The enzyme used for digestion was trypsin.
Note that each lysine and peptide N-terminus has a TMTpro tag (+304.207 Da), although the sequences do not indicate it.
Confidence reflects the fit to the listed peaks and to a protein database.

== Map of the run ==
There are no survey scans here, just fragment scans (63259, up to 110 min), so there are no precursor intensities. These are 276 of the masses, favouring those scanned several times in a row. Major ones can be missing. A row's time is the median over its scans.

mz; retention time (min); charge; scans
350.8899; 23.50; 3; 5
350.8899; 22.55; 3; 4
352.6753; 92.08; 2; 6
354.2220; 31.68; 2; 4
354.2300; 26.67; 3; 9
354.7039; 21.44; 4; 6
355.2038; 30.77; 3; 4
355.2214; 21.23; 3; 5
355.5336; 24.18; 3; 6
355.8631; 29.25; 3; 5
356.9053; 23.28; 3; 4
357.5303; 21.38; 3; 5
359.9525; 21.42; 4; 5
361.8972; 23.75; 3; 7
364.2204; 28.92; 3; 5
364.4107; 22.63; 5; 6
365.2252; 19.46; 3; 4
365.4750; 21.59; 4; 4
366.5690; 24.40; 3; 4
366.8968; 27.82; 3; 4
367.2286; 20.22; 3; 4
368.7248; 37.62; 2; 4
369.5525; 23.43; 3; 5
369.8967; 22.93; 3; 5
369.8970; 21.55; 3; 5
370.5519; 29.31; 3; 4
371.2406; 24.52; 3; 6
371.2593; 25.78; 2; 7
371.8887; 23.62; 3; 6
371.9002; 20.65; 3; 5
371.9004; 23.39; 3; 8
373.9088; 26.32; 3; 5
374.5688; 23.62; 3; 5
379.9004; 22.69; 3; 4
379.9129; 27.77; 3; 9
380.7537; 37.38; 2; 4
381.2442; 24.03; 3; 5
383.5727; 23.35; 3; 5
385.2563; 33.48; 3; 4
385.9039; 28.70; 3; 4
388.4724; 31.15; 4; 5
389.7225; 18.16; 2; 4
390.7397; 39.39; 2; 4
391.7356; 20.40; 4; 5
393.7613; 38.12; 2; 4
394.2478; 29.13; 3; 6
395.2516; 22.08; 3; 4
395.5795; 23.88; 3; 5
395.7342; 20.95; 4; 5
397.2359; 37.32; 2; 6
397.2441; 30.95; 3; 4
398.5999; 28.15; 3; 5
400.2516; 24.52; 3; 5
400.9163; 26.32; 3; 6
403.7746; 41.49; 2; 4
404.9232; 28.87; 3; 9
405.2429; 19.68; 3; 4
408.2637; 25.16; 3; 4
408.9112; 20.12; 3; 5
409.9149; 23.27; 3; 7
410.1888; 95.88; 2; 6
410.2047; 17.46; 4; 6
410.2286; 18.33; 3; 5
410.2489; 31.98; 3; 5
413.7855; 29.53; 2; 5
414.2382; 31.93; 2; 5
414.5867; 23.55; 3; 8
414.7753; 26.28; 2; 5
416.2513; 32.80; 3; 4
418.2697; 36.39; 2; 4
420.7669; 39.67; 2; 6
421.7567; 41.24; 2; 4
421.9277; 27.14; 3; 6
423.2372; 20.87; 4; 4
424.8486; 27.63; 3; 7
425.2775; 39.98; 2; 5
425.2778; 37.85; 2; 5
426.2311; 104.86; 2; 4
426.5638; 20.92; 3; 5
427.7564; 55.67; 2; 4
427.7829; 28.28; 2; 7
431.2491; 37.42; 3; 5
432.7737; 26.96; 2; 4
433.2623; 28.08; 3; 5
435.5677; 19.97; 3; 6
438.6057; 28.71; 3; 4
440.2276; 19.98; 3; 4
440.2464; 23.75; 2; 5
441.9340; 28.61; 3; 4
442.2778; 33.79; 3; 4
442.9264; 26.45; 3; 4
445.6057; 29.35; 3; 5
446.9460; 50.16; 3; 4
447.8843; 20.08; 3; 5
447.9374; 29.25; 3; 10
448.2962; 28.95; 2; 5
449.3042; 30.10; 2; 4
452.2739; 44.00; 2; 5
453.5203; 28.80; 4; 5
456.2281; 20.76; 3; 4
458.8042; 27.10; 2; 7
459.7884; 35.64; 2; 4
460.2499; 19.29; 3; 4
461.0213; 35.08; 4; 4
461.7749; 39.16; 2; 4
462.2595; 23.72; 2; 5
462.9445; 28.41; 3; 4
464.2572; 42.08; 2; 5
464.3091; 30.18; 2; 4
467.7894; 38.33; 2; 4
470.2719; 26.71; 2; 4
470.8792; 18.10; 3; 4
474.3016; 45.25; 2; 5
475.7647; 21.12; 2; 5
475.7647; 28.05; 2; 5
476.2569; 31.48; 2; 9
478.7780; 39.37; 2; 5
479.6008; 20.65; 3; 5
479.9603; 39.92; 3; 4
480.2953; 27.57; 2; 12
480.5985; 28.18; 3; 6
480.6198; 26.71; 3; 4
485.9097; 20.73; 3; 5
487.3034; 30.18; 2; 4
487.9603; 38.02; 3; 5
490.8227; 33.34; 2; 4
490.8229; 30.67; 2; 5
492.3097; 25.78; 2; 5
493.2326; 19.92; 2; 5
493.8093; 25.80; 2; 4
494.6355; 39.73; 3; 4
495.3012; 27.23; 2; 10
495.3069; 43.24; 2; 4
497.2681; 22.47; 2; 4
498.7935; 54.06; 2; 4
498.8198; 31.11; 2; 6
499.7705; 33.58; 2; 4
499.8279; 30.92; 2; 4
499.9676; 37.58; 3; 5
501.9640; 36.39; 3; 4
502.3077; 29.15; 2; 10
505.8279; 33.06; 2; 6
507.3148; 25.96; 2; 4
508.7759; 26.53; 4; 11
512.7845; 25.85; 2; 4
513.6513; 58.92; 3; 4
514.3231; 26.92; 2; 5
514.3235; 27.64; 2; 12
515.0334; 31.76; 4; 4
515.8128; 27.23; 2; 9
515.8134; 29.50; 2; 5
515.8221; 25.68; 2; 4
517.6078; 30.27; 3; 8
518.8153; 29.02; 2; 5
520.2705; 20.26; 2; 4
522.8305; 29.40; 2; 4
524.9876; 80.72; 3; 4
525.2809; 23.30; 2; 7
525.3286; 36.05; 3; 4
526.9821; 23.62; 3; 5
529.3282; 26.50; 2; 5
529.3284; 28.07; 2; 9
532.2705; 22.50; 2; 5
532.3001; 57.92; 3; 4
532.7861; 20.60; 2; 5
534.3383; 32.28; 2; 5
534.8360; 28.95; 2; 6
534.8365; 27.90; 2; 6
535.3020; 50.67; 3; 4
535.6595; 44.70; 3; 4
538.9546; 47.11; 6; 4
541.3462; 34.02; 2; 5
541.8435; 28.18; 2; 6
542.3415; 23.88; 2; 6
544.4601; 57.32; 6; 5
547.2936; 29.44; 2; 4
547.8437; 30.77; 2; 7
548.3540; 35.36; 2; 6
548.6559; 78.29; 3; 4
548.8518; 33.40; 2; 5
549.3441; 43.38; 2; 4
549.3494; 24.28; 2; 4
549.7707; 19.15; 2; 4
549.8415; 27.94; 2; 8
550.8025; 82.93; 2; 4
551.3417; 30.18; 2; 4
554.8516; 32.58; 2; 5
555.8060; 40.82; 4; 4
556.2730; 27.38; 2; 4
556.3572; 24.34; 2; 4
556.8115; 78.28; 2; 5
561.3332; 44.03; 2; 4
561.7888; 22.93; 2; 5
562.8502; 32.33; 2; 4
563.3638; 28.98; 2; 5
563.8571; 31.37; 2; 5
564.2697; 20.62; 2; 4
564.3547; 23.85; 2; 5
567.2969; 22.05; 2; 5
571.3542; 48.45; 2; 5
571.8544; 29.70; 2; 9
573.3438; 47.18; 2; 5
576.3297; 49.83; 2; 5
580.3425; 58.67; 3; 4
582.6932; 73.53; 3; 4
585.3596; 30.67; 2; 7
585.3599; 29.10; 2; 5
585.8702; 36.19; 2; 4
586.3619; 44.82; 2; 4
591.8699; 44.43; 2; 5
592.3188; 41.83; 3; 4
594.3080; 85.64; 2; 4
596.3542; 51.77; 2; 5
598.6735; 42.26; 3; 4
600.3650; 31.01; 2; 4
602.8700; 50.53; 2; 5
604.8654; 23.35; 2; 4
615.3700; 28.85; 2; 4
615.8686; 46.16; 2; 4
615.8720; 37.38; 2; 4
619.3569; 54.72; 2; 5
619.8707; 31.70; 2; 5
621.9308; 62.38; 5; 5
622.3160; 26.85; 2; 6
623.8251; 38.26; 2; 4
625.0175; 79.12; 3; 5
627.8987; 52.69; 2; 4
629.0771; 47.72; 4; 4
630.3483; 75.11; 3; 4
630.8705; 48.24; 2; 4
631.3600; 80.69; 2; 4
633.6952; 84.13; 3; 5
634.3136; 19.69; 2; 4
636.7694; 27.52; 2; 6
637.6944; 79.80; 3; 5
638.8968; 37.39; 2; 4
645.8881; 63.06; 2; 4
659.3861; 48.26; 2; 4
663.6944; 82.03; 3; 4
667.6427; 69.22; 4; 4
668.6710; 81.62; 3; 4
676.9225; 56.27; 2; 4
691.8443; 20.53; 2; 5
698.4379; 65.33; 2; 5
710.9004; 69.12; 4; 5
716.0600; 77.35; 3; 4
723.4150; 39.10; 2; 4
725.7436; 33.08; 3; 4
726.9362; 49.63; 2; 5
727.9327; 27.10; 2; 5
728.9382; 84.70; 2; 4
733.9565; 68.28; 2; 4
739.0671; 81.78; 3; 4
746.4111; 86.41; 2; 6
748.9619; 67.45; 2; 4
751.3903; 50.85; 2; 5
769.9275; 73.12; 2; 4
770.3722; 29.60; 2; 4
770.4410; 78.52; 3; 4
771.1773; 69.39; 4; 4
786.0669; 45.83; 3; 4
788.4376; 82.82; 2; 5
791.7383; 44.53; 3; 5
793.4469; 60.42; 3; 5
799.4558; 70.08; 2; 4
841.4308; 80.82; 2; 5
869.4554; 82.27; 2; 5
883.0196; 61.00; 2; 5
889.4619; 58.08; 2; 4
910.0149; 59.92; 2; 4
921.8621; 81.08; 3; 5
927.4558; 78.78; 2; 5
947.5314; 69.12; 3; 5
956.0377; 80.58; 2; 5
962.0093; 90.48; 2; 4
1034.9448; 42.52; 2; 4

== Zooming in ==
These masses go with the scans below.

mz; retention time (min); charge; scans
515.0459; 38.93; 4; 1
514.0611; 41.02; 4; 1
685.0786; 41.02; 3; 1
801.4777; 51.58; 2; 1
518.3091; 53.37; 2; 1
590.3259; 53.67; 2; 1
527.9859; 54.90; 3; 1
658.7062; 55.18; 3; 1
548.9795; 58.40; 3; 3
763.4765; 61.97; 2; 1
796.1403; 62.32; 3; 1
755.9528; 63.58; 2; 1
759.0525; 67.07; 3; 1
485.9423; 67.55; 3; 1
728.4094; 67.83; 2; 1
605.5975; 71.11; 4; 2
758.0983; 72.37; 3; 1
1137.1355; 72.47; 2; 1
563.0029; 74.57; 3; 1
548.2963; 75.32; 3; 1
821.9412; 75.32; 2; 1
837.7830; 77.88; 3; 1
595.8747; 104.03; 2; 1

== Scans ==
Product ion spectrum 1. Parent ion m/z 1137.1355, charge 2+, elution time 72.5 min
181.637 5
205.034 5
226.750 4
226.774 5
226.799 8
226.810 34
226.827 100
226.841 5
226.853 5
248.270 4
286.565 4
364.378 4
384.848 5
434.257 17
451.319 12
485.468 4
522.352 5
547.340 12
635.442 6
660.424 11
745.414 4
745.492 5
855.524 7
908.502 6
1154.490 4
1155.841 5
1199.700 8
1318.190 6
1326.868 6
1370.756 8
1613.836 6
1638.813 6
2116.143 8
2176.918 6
Call: EIIQN[+0.9840]GNGSISGYLAK (confidence 0.80); EIIQNGN[+0.9840]GSISGYLAK (confidence 0.10); another sequence or form (confidence 0.10)
Interpreted peaks for the leading candidate: 434.257 b1 | 451.319 y1 | 522.352 y2 | 547.340 b2 | 635.442 y3 | 660.424 b3 | 855.524 y5 | 1199.700 y9 | 1370.756 y11 | 1613.836 y13 | 1638.813 b13

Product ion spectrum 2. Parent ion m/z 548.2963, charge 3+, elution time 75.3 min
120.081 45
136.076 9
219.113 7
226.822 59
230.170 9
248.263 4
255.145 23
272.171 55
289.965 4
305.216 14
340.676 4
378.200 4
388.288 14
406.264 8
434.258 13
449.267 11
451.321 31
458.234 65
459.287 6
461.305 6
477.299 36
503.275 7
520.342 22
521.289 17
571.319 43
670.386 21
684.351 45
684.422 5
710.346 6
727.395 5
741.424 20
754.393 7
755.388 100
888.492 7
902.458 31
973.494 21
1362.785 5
Call: ESYAFAVLGEPR (confidence 0.99)
Interpreted peaks: 120.081 imm F | 136.076 imm Y | 219.113 internal AF | 255.145 y2-NH3 | 272.171 y2 | 305.216 tag ion | 406.264 a1 | 434.258 b1 | 458.234 y4 | 503.275 b2-H2O | 521.289 b2 | 571.319 y5 | 670.386 y6 | 684.351 b3 | 727.395 a4 | 741.424 y7 | 755.388 b4 | 888.492 y8 | 902.458 b5 | 973.494 b6

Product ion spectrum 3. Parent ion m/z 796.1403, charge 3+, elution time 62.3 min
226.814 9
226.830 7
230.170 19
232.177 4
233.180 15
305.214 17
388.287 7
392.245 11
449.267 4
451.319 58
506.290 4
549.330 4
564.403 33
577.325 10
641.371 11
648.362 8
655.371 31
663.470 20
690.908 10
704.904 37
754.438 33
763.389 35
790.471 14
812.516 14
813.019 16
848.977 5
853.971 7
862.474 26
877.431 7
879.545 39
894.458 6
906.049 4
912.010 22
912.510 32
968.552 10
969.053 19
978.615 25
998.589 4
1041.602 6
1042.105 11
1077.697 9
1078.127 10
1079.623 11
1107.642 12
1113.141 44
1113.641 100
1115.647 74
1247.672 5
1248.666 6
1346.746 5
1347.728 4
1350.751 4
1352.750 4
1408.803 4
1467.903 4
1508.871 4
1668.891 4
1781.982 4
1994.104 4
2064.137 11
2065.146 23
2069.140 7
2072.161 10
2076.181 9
Call: SGGAADNKVVSEVIK (confidence 0.99)
Interpreted peaks: 305.214 tag ion | 392.245 b1 | 449.267 b2 | 451.319 y1 | 506.290 b3 | 549.330 a4 | 564.403 y2 | 577.325 b4 | 648.362 b5 | 655.371 b8++ | 663.470 y3 | 704.904 b9++ | 754.438 b10++ | 763.389 b6 | 790.471 prec-NH3+++ | 812.516 y9++ | 813.019 y9++ isotope | 862.474 b12++ | 877.431 b7 | 879.545 y5 | 912.010 b13++ | 912.510 b13++ isotope | 968.552 b14++ | 969.053 b14++ isotope | 978.615 y6 | 1408.803 b9

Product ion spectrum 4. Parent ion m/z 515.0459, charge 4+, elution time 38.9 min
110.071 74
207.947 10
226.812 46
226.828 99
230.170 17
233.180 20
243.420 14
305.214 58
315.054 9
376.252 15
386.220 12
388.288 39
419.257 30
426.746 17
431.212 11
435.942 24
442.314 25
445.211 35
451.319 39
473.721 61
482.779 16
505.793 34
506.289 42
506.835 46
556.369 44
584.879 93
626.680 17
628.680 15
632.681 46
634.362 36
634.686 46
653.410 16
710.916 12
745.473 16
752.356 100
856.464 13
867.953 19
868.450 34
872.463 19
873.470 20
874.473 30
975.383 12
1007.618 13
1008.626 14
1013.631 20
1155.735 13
Call: NSMDHGVEKK (confidence 0.99)
Interpreted peaks: 110.071 imm H | 305.214 tag ion | 419.257 b1 | 435.942 y6+++ | 442.314 y2++ | 445.211 b5++ | 451.319 y1 | 473.721 b6++ | 506.289 b2 | 506.835 y3++ | 556.369 y4++ | 584.879 y5++ | 653.410 y6++ | 710.916 y7++ | 752.356 b4

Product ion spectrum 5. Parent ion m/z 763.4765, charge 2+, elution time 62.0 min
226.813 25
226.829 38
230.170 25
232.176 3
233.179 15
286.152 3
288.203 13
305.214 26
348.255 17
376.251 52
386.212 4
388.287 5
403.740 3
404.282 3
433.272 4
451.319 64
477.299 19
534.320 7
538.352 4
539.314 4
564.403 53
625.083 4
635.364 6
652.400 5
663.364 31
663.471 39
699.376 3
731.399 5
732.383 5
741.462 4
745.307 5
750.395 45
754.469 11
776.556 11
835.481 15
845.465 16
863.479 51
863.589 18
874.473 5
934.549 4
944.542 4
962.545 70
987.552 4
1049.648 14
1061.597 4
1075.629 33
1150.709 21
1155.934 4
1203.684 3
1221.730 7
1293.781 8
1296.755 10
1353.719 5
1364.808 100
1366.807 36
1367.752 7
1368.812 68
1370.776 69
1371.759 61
Call: ATGESIVLK (confidence 0.99)
Interpreted peaks: 305.214 tag ion | 348.255 a1 | 376.251 b1 | 451.319 y1 | 477.299 b2 | 534.320 b3 | 564.403 y2 | 635.364 a4 | 663.364 b4 | 663.471 y3 | 732.383 b5-H2O | 750.395 b5 | 754.469 prec-H2O++ | 776.556 y4 | 835.481 a6 | 845.465 b6-H2O | 863.479 b6 | 863.589 y5 | 934.549 a7 | 944.542 b7-H2O | 962.545 b7 | 1049.648 y7 | 1075.629 b8

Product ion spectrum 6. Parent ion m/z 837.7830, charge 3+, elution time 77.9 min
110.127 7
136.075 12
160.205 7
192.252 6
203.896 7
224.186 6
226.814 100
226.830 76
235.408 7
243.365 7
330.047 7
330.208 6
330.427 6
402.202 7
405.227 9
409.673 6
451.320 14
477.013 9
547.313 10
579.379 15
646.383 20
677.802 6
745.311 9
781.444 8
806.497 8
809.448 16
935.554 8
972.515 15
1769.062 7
Call: GGQVYYLYNDVENIQK (confidence 0.99)
Interpreted peaks: 136.075 imm Y | 451.320 y1 | 547.313 b3 | 579.379 y2 | 646.383 b4 | 806.497 y4 | 809.448 b5 | 935.554 y5 | 972.515 b6

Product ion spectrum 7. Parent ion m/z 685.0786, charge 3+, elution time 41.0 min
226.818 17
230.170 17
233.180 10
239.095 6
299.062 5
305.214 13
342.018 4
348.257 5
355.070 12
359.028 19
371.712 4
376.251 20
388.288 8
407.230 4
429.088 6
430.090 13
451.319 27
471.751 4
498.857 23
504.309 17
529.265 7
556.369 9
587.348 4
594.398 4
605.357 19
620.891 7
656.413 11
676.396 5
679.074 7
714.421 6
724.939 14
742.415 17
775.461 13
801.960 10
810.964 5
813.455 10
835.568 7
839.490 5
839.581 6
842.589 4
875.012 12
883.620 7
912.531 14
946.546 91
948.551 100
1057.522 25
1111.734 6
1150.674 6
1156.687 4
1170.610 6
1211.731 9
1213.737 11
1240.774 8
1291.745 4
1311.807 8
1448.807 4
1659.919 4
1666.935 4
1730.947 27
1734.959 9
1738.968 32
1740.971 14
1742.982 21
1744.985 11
Call: AQTHAEDLKK (confidence 0.99)
Interpreted peaks: 305.214 tag ion | 348.257 a1 | 371.712 b4++ | 376.251 b1 | 407.230 b5++ | 451.319 y1 | 471.751 b6++ | 498.857 y3++ | 504.309 b2 | 529.265 b7++ | 556.369 y4++ | 587.348 b3-H2O | 605.357 b3 | 620.891 y5++ | 656.413 y6++ | 679.074 prec-H2O+++ | 714.421 a4 | 724.939 y7++ | 742.415 b4 | 775.461 y8++ | 801.960 b9++ | 813.455 b5 | 839.490 y9++ | 883.620 y2 | 1057.522 b7 | 1111.734 y4 | 1170.610 b8 | 1240.774 y5 | 1311.807 y6

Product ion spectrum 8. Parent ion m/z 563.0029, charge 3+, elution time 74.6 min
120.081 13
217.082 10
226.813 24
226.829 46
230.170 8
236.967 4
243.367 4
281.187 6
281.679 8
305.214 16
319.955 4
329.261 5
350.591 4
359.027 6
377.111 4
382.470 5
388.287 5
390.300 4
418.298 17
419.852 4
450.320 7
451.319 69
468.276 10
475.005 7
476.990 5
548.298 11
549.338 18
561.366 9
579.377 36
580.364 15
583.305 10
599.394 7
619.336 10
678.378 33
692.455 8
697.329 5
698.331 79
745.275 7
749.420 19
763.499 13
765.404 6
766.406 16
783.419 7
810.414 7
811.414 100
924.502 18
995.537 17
Call: YDDLIAIQK (confidence 0.99)
Interpreted peaks: 281.679 y2-NH3++ | 305.214 tag ion | 451.319 y1 | 468.276 b1 | 561.366 y2-H2O | 579.377 y2 | 583.305 b2 | 698.331 b3 | 763.499 y4 | 783.419 a4 | 811.414 b4 | 924.502 b5 | 995.537 b6

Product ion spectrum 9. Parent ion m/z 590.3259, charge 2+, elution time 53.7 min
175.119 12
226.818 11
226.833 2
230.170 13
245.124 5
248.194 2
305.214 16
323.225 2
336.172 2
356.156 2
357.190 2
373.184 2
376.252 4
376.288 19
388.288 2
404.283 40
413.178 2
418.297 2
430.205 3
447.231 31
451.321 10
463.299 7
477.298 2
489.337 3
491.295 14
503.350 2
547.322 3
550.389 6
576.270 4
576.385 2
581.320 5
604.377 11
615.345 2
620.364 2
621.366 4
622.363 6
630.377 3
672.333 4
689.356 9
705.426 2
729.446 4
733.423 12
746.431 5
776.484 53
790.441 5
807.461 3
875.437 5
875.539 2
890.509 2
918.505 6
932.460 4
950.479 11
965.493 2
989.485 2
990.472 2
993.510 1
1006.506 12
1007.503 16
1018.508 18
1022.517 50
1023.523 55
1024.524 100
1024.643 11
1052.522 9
Call: WLEGQSR (confidence 0.99)
Interpreted peaks: 175.119 y1 | 245.124 y2-NH3 | 305.214 tag ion | 373.184 y3-NH3 | 430.205 y4-NH3 | 447.231 y4 | 463.299 a1 | 491.295 b1 | 576.270 y5 | 576.385 a2 | 581.320 prec-H2O++ | 604.377 b2 | 672.333 y6-NH3 | 689.356 y6 | 705.426 a3 | 733.423 b3 | 790.441 b4 | 890.509 a5 | 918.505 b5

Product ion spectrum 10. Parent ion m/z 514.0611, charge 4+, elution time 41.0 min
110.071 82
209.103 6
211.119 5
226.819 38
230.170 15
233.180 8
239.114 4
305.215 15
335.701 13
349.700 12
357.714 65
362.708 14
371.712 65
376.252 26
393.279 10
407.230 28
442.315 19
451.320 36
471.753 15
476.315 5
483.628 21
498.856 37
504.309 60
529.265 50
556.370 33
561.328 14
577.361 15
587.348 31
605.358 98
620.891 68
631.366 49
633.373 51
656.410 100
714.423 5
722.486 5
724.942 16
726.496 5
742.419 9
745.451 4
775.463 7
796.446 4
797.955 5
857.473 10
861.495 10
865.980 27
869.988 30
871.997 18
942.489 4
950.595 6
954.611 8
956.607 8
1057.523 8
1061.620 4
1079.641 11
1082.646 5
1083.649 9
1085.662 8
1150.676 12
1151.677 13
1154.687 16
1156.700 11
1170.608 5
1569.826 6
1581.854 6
Same neutral mass as scan 7, in a different charge state and at about the same time. Recurring here: that scan's b8, y1, y3++, y4++, y5++, y6++, y7++ and y8++.
Call: AQTHAEDLKK (confidence 0.99)
Interpreted peaks: 110.071 imm H | 209.103 internal HA | 211.119 internal TH-CO | 239.114 internal TH | 305.215 tag ion | 362.708 b4-H2O++ | 371.712 b4++ | 376.252 b1 | 407.230 b5++ | 442.315 y2++ | 451.320 y1 | 471.753 b6++ | 476.315 a2 | 483.628 y7+++ | 498.856 y3++ | 504.309 b2 | 529.265 b7++ | 556.370 y4++ | 577.361 a3 | 587.348 b3-H2O | 605.358 b3 | 620.891 y5++ | 656.410 y6++ | 714.423 a4 | 724.942 y7++ | 742.419 b4 | 775.463 y8++ | 942.489 b6 | 1057.523 b7 | 1170.608 b8

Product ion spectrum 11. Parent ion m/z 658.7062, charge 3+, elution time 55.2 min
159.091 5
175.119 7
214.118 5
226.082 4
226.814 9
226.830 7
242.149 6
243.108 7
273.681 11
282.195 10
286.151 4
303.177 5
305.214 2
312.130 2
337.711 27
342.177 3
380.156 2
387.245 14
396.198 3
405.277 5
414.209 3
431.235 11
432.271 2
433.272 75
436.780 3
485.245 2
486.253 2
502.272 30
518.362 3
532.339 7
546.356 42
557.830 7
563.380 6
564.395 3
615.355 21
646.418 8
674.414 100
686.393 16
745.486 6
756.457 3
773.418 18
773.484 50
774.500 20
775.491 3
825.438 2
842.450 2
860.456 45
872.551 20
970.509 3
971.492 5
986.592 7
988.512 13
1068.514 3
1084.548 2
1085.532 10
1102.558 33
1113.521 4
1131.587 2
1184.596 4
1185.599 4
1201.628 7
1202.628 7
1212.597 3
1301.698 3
Call: QLQVVNQSSALAQQR (confidence 0.99)
Interpreted peaks: 175.119 y1 | 214.118 internal VN | 242.149 internal LQ | 243.108 internal NQ | 286.151 y2-NH3 | 303.177 y2 | 305.214 tag ion | 342.177 internal VNQ | 405.277 a1 | 414.209 y3-NH3 | 431.235 y3 | 433.272 b1 | 485.245 y4-NH3 | 486.253 y9-NH3++ | 502.272 y4 | 518.362 a2 | 546.356 b2 | 615.355 y5 | 646.418 a3 | 674.414 b3 | 686.393 y6 | 745.486 a4 | 756.457 b4-NH3 | 773.418 y7 | 773.484 b4 | 842.450 y8-H2O | 860.456 y8 | 872.551 b5 | 970.509 y9-H2O | 971.492 y9-NH3 | 986.592 b6 | 988.512 y9 | 1084.548 y10-H2O | 1085.532 y10-NH3 | 1102.558 y10 | 1184.596 y11-NH3 | 1185.599 y11-NH3 isotope | 1201.628 y11 | 1202.628 y11 isotope

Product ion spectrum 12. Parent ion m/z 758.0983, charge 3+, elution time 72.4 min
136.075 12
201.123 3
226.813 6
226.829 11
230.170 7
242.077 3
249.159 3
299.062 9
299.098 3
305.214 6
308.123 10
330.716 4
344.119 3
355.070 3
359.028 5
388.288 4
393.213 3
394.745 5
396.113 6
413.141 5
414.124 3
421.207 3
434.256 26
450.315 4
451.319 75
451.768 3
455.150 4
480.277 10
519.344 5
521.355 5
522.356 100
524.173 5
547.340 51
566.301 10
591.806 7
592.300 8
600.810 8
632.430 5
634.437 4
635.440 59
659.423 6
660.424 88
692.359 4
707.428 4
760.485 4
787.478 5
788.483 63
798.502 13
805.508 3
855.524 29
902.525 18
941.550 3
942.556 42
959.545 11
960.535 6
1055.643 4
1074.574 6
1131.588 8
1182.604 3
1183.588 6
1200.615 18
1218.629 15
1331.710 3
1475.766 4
Call: EIIQNGNGSISGYLAK (confidence 0.99)
Interpreted peaks: 136.075 imm Y | 201.123 internal SI | 305.214 tag ion | 308.123 internal SGY | 421.207 internal ISGY | 434.256 b1 | 451.319 y1 | 519.344 a2 | 522.356 y2 | 547.340 b2 | 632.430 a3 | 635.440 y3 | 660.424 b3 | 760.485 a4 | 788.483 b4 | 798.502 y4 | 855.524 y5 | 902.525 b5 | 942.556 y6 | 959.545 b6 | 1055.643 y7 | 1200.615 b9-NH3

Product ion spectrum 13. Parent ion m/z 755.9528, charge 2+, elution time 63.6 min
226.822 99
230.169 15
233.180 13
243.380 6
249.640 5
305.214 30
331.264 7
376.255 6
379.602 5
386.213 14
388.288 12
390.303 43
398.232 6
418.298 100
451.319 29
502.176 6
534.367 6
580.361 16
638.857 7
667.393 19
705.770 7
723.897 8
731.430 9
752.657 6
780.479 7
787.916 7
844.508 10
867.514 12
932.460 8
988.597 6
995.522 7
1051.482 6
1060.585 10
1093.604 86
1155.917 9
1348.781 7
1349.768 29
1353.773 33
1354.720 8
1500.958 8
Call: LPESLSEK (confidence 0.99)
Interpreted peaks: 305.214 tag ion | 390.303 a1 | 418.298 b1 | 451.319 y1 | 580.361 y2 | 667.393 y3 | 731.430 b4 | 780.479 y4 | 844.508 b5 | 867.514 y5 | 1060.585 b7 | 1093.604 y7

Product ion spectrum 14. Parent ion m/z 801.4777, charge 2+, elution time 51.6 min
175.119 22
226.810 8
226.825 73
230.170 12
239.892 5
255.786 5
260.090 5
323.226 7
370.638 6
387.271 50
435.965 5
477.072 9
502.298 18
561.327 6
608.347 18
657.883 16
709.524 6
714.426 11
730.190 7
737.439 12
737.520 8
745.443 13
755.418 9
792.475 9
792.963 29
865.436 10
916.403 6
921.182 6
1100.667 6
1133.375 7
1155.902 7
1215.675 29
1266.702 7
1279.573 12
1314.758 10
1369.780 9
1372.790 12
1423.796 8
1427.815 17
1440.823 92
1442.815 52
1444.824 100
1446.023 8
Call: KAYEDVIR (confidence 0.98)
Interpreted peaks: 175.119 y1 | 387.271 y3 | 502.298 y4 | 608.347 b5++ | 657.883 b6++ | 709.524 a1 | 714.426 b7++ | 737.520 b1 | 792.475 prec-H2O++ | 792.963 prec-NH3++ | 865.436 y7 | 1100.667 b4 | 1215.675 b5 | 1314.758 b6

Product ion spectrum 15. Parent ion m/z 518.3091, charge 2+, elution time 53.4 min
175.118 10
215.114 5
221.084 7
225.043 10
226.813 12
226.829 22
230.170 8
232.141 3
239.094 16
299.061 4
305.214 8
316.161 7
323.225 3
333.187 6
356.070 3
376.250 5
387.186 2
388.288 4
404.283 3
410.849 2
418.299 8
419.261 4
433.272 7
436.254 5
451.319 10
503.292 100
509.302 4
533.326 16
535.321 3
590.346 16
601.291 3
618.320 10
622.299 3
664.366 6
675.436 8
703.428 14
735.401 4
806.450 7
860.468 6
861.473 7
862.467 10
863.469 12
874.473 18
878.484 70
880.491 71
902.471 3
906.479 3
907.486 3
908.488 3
Call: LN[+0.9840]GLTGR (confidence 0.99)
Interpreted peaks: 175.118 y1 | 215.114 y2-NH3 | 232.141 y2 | 305.214 tag ion | 316.161 y3-NH3 | 333.187 y3 | 387.186 internal N[+0.9840]GLT | 418.299 b1 | 503.292 y5 | 509.302 prec-H2O++ | 533.326 b2 | 590.346 b3 | 601.291 y6-NH3 | 618.320 y6 | 675.436 a4 | 703.428 b4

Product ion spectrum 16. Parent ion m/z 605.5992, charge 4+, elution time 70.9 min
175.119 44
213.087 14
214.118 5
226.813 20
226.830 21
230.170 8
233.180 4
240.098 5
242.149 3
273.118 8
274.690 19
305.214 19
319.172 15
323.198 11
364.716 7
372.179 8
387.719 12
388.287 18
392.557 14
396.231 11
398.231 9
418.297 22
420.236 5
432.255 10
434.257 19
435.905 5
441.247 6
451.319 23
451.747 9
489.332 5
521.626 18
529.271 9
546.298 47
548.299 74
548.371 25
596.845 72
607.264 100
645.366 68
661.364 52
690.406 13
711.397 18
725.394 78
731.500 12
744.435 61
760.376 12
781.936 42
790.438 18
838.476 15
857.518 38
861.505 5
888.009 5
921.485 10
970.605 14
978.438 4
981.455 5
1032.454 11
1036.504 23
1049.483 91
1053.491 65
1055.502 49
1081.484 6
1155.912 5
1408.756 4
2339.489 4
Call: ENPDKEQLLVVNLSGR (confidence 0.99)
Interpreted peaks: 175.119 y1 | 213.087 internal PD | 214.118 internal VN | 242.149 internal QL | 305.214 tag ion | 319.172 y3 | 432.255 y4 | 434.257 b1 | 529.271 y5-NH3 | 546.298 y5 | 548.299 b2 | 596.845 b5++ | 645.366 y6 | 661.364 b6++ | 690.406 internal KEQ | 725.394 b7++ | 744.435 y7 | 760.376 b4 | 781.936 b8++ | 838.476 b9++ | 857.518 y8 | 888.009 b10++ | 970.605 y9
Likely interfering peptide: LADWMDR, 2+, precursor 605.81. Ions: 489.332 b2 | 607.264 y4 | 790.438 b4 | 921.485 b5 | 1036.504 b6

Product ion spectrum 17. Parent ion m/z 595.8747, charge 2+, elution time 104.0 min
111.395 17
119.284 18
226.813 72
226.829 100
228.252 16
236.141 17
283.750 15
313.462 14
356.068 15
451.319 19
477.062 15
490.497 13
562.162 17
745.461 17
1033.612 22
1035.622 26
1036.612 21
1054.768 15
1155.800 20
Call: not identified

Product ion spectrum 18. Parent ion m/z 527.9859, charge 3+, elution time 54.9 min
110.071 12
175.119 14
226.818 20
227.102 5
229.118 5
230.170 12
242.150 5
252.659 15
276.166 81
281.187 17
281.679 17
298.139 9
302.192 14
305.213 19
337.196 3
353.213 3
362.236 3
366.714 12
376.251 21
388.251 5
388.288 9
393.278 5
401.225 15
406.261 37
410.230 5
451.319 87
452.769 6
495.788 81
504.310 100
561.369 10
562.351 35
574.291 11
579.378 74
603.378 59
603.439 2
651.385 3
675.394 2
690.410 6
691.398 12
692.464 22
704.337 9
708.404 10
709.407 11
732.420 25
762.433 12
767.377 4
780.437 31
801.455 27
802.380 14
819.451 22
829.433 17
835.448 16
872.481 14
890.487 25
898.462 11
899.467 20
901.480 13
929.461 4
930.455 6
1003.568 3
Call: AQVESALQK (confidence 0.99)
Interpreted peaks: 229.118 internal VE | 242.150 internal LQ | 281.679 y2-NH3++ | 305.213 tag ion | 376.251 b1 | 451.319 y1 | 504.310 b2 | 561.369 y2-H2O | 562.351 y2-NH3 | 579.378 y2 | 603.378 b3 | 692.464 y3 | 732.420 b4 | 819.451 b5 | 872.481 b6-H2O | 890.487 b6 | 1003.568 b7

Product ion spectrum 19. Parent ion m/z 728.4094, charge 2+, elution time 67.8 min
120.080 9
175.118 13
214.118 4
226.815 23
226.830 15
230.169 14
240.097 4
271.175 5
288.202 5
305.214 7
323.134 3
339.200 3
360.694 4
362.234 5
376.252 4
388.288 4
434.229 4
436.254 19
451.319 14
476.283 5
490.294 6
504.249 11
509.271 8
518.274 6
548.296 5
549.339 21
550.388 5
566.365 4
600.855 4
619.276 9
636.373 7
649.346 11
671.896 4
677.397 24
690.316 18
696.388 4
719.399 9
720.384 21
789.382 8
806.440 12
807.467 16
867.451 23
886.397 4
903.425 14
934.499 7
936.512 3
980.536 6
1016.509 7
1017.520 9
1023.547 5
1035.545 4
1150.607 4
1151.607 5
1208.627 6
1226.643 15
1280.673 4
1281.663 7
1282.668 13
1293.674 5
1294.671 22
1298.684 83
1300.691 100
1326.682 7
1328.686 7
Call: GASEAFISTLR (confidence 0.99)
Interpreted peaks: 120.080 imm F | 175.118 y1 | 271.175 y2-NH3 | 288.202 y2 | 305.214 tag ion | 362.234 b1 | 476.283 y4 | 649.346 b4 | 719.399 prec-H2O++ | 720.384 b5 | 807.467 y7 | 867.451 b6 | 936.512 y8 | 980.536 b7 | 1023.547 y9 | 1150.607 b9-H2O | 1151.607 b9-H2O isotope

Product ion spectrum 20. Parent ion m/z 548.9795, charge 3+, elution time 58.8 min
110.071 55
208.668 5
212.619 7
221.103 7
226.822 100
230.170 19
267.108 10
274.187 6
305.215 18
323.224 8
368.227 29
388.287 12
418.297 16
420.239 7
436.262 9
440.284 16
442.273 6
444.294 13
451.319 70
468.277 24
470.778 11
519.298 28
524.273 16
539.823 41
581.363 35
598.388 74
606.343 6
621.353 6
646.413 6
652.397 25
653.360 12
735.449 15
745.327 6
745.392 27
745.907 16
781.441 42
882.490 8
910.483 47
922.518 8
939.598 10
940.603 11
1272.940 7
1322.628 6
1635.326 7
Call: YLAEEHFK (confidence 0.99)
Interpreted peaks: 110.071 imm H | 267.108 internal EH | 305.215 tag ion | 368.227 y3++ | 440.284 a1 | 451.319 y1 | 468.277 b1 | 524.273 b6++ | 581.363 b2 | 598.388 y2 | 652.397 b3 | 735.449 y3 | 781.441 b4 | 882.490 a5 | 910.483 b5

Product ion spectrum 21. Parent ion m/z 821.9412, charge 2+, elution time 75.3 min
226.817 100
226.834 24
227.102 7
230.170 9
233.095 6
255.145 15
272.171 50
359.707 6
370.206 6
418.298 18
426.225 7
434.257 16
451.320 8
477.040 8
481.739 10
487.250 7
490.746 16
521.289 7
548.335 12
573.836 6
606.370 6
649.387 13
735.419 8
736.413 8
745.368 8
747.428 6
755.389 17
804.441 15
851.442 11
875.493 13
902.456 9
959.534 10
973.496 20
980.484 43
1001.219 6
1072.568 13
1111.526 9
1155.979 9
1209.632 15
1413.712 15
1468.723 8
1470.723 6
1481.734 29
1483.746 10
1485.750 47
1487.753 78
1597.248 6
The same neutral mass as scan 2, at another charge and at about the same time. Shared peaks include that scan's b1, b2, b4, b5, b6 and y2.
Call: ESYAFAVLGEPR (confidence 0.99)
Interpreted peaks: 255.145 y2-NH3 | 272.171 y2 | 434.257 b1 | 521.289 b2 | 755.389 b4 | 902.456 b5 | 959.534 y9 | 973.496 b6 | 1072.568 b7 | 1209.632 y11

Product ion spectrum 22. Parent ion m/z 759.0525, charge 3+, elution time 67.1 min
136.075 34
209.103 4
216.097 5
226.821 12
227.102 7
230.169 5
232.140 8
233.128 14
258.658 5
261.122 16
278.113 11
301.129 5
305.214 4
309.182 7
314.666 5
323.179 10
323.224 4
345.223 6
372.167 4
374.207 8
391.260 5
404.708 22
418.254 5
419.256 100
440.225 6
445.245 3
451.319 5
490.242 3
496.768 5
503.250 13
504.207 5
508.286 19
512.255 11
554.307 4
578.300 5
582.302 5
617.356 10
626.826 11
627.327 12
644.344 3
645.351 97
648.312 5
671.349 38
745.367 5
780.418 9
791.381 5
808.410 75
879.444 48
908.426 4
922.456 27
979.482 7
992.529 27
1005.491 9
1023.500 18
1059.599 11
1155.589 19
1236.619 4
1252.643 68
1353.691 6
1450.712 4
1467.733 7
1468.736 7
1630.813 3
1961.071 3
Call: NPEYNTPYLAHYYIGR (confidence 0.99)
Interpreted peaks: 136.075 imm Y | 209.103 internal AH | 216.097 internal NT | 227.102 internal PE | 232.140 y2 | 233.128 internal PY-CO | 261.122 internal PY | 278.113 internal YN | 301.129 internal HY | 305.214 tag ion | 345.223 y3 | 372.167 internal AHY | 374.207 internal PYL | 391.260 a1 | 404.708 y6++ | 419.256 b1 | 440.225 y7++ | 445.245 internal PYLA | 496.768 y8++ | 504.207 internal PEYN | 508.286 y4 | 578.300 y9++ | 582.302 internal PYLAH | 617.356 a3 | 626.826 y10++ | 627.327 y10++ isotope | 645.351 b3 | 671.349 y5 | 745.367 internal PYLAHY | 780.418 a4 | 791.381 b4-NH3 | 808.410 b4 | 879.444 y7 | 922.456 b5 | 992.529 y8 | 1005.491 b6-H2O | 1023.500 b6 | 1155.589 y9 | 1252.643 y10 | 1353.691 y11 | 1450.712 b10-NH3 | 1467.733 b10 | 1468.736 b10 isotope

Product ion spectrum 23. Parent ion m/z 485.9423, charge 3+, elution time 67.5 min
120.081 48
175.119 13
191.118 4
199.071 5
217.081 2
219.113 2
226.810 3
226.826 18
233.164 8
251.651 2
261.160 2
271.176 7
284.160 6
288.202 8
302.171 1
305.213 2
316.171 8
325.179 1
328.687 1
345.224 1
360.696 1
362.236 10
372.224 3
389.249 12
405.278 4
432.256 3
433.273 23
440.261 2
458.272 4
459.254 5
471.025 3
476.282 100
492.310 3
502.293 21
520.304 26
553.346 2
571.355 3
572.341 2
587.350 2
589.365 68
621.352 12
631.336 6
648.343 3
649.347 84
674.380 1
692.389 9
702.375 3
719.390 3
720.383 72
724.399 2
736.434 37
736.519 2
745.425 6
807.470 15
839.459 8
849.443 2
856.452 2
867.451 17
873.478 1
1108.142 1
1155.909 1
The same neutral mass as scan 19, in a different charge state and at about the same time. Recurring here: that scan's b1, b4, b5, b6, y1, y2, y4 and y7.
Call: GASEAFISTLR (confidence 0.99)
Interpreted peaks: 120.081 imm F | 175.119 y1 | 191.118 internal AF-CO | 199.071 internal SE-H2O | 217.081 internal SE | 219.113 internal AF | 233.164 internal FI-CO | 261.160 internal FI | 271.176 y2-NH3 | 284.160 internal IST-H2O | 288.202 y2 | 302.171 internal IST | 305.213 tag ion | 362.236 b1 | 372.224 y3-NH3 | 389.249 y3 | 405.278 a2 | 433.273 b2 | 458.272 y4-H2O | 459.254 y4-NH3 | 476.282 y4 | 492.310 a3 | 502.293 b3-H2O | 520.304 b3 | 571.355 y5-H2O | 572.341 y5-NH3 | 589.365 y5 | 621.352 a4 | 631.336 b4-H2O | 649.347 b4 | 692.389 a5 | 702.375 b5-H2O | 720.383 b5 | 736.434 y6 | 807.470 y7 | 839.459 a6 | 849.443 b6-H2O | 867.451 b6

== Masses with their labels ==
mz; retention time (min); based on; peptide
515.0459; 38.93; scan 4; NSMDHGVEKK
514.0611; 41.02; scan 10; AQTHAEDLKK
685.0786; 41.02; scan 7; AQTHAEDLKK
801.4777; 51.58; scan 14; KAYEDVIR
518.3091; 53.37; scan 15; LN[+0.9840]GLTGR
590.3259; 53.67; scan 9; WLEGQSR
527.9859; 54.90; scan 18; AQVESALQK
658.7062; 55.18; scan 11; QLQVVNQSSALAQQR
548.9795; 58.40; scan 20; YLAEEHFK
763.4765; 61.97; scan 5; ATGESIVLK
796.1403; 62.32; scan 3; SGGAADNKVVSEVIK
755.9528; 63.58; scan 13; LPESLSEK
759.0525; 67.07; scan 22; NPEYNTPYLAHYYIGR
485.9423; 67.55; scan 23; GASEAFISTLR
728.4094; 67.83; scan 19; GASEAFISTLR
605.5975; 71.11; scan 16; ENPDKEQLLVVNLSGR
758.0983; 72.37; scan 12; EIIQNGNGSISGYLAK
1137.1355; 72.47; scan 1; EIIQN[+0.9840]GNGSISGYLAK (uncertain)
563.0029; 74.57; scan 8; YDDLIAIQK
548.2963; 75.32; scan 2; ESYAFAVLGEPR
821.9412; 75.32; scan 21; ESYAFAVLGEPR
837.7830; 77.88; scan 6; GGQVYYLYNDVENIQK
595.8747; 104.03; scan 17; unassigned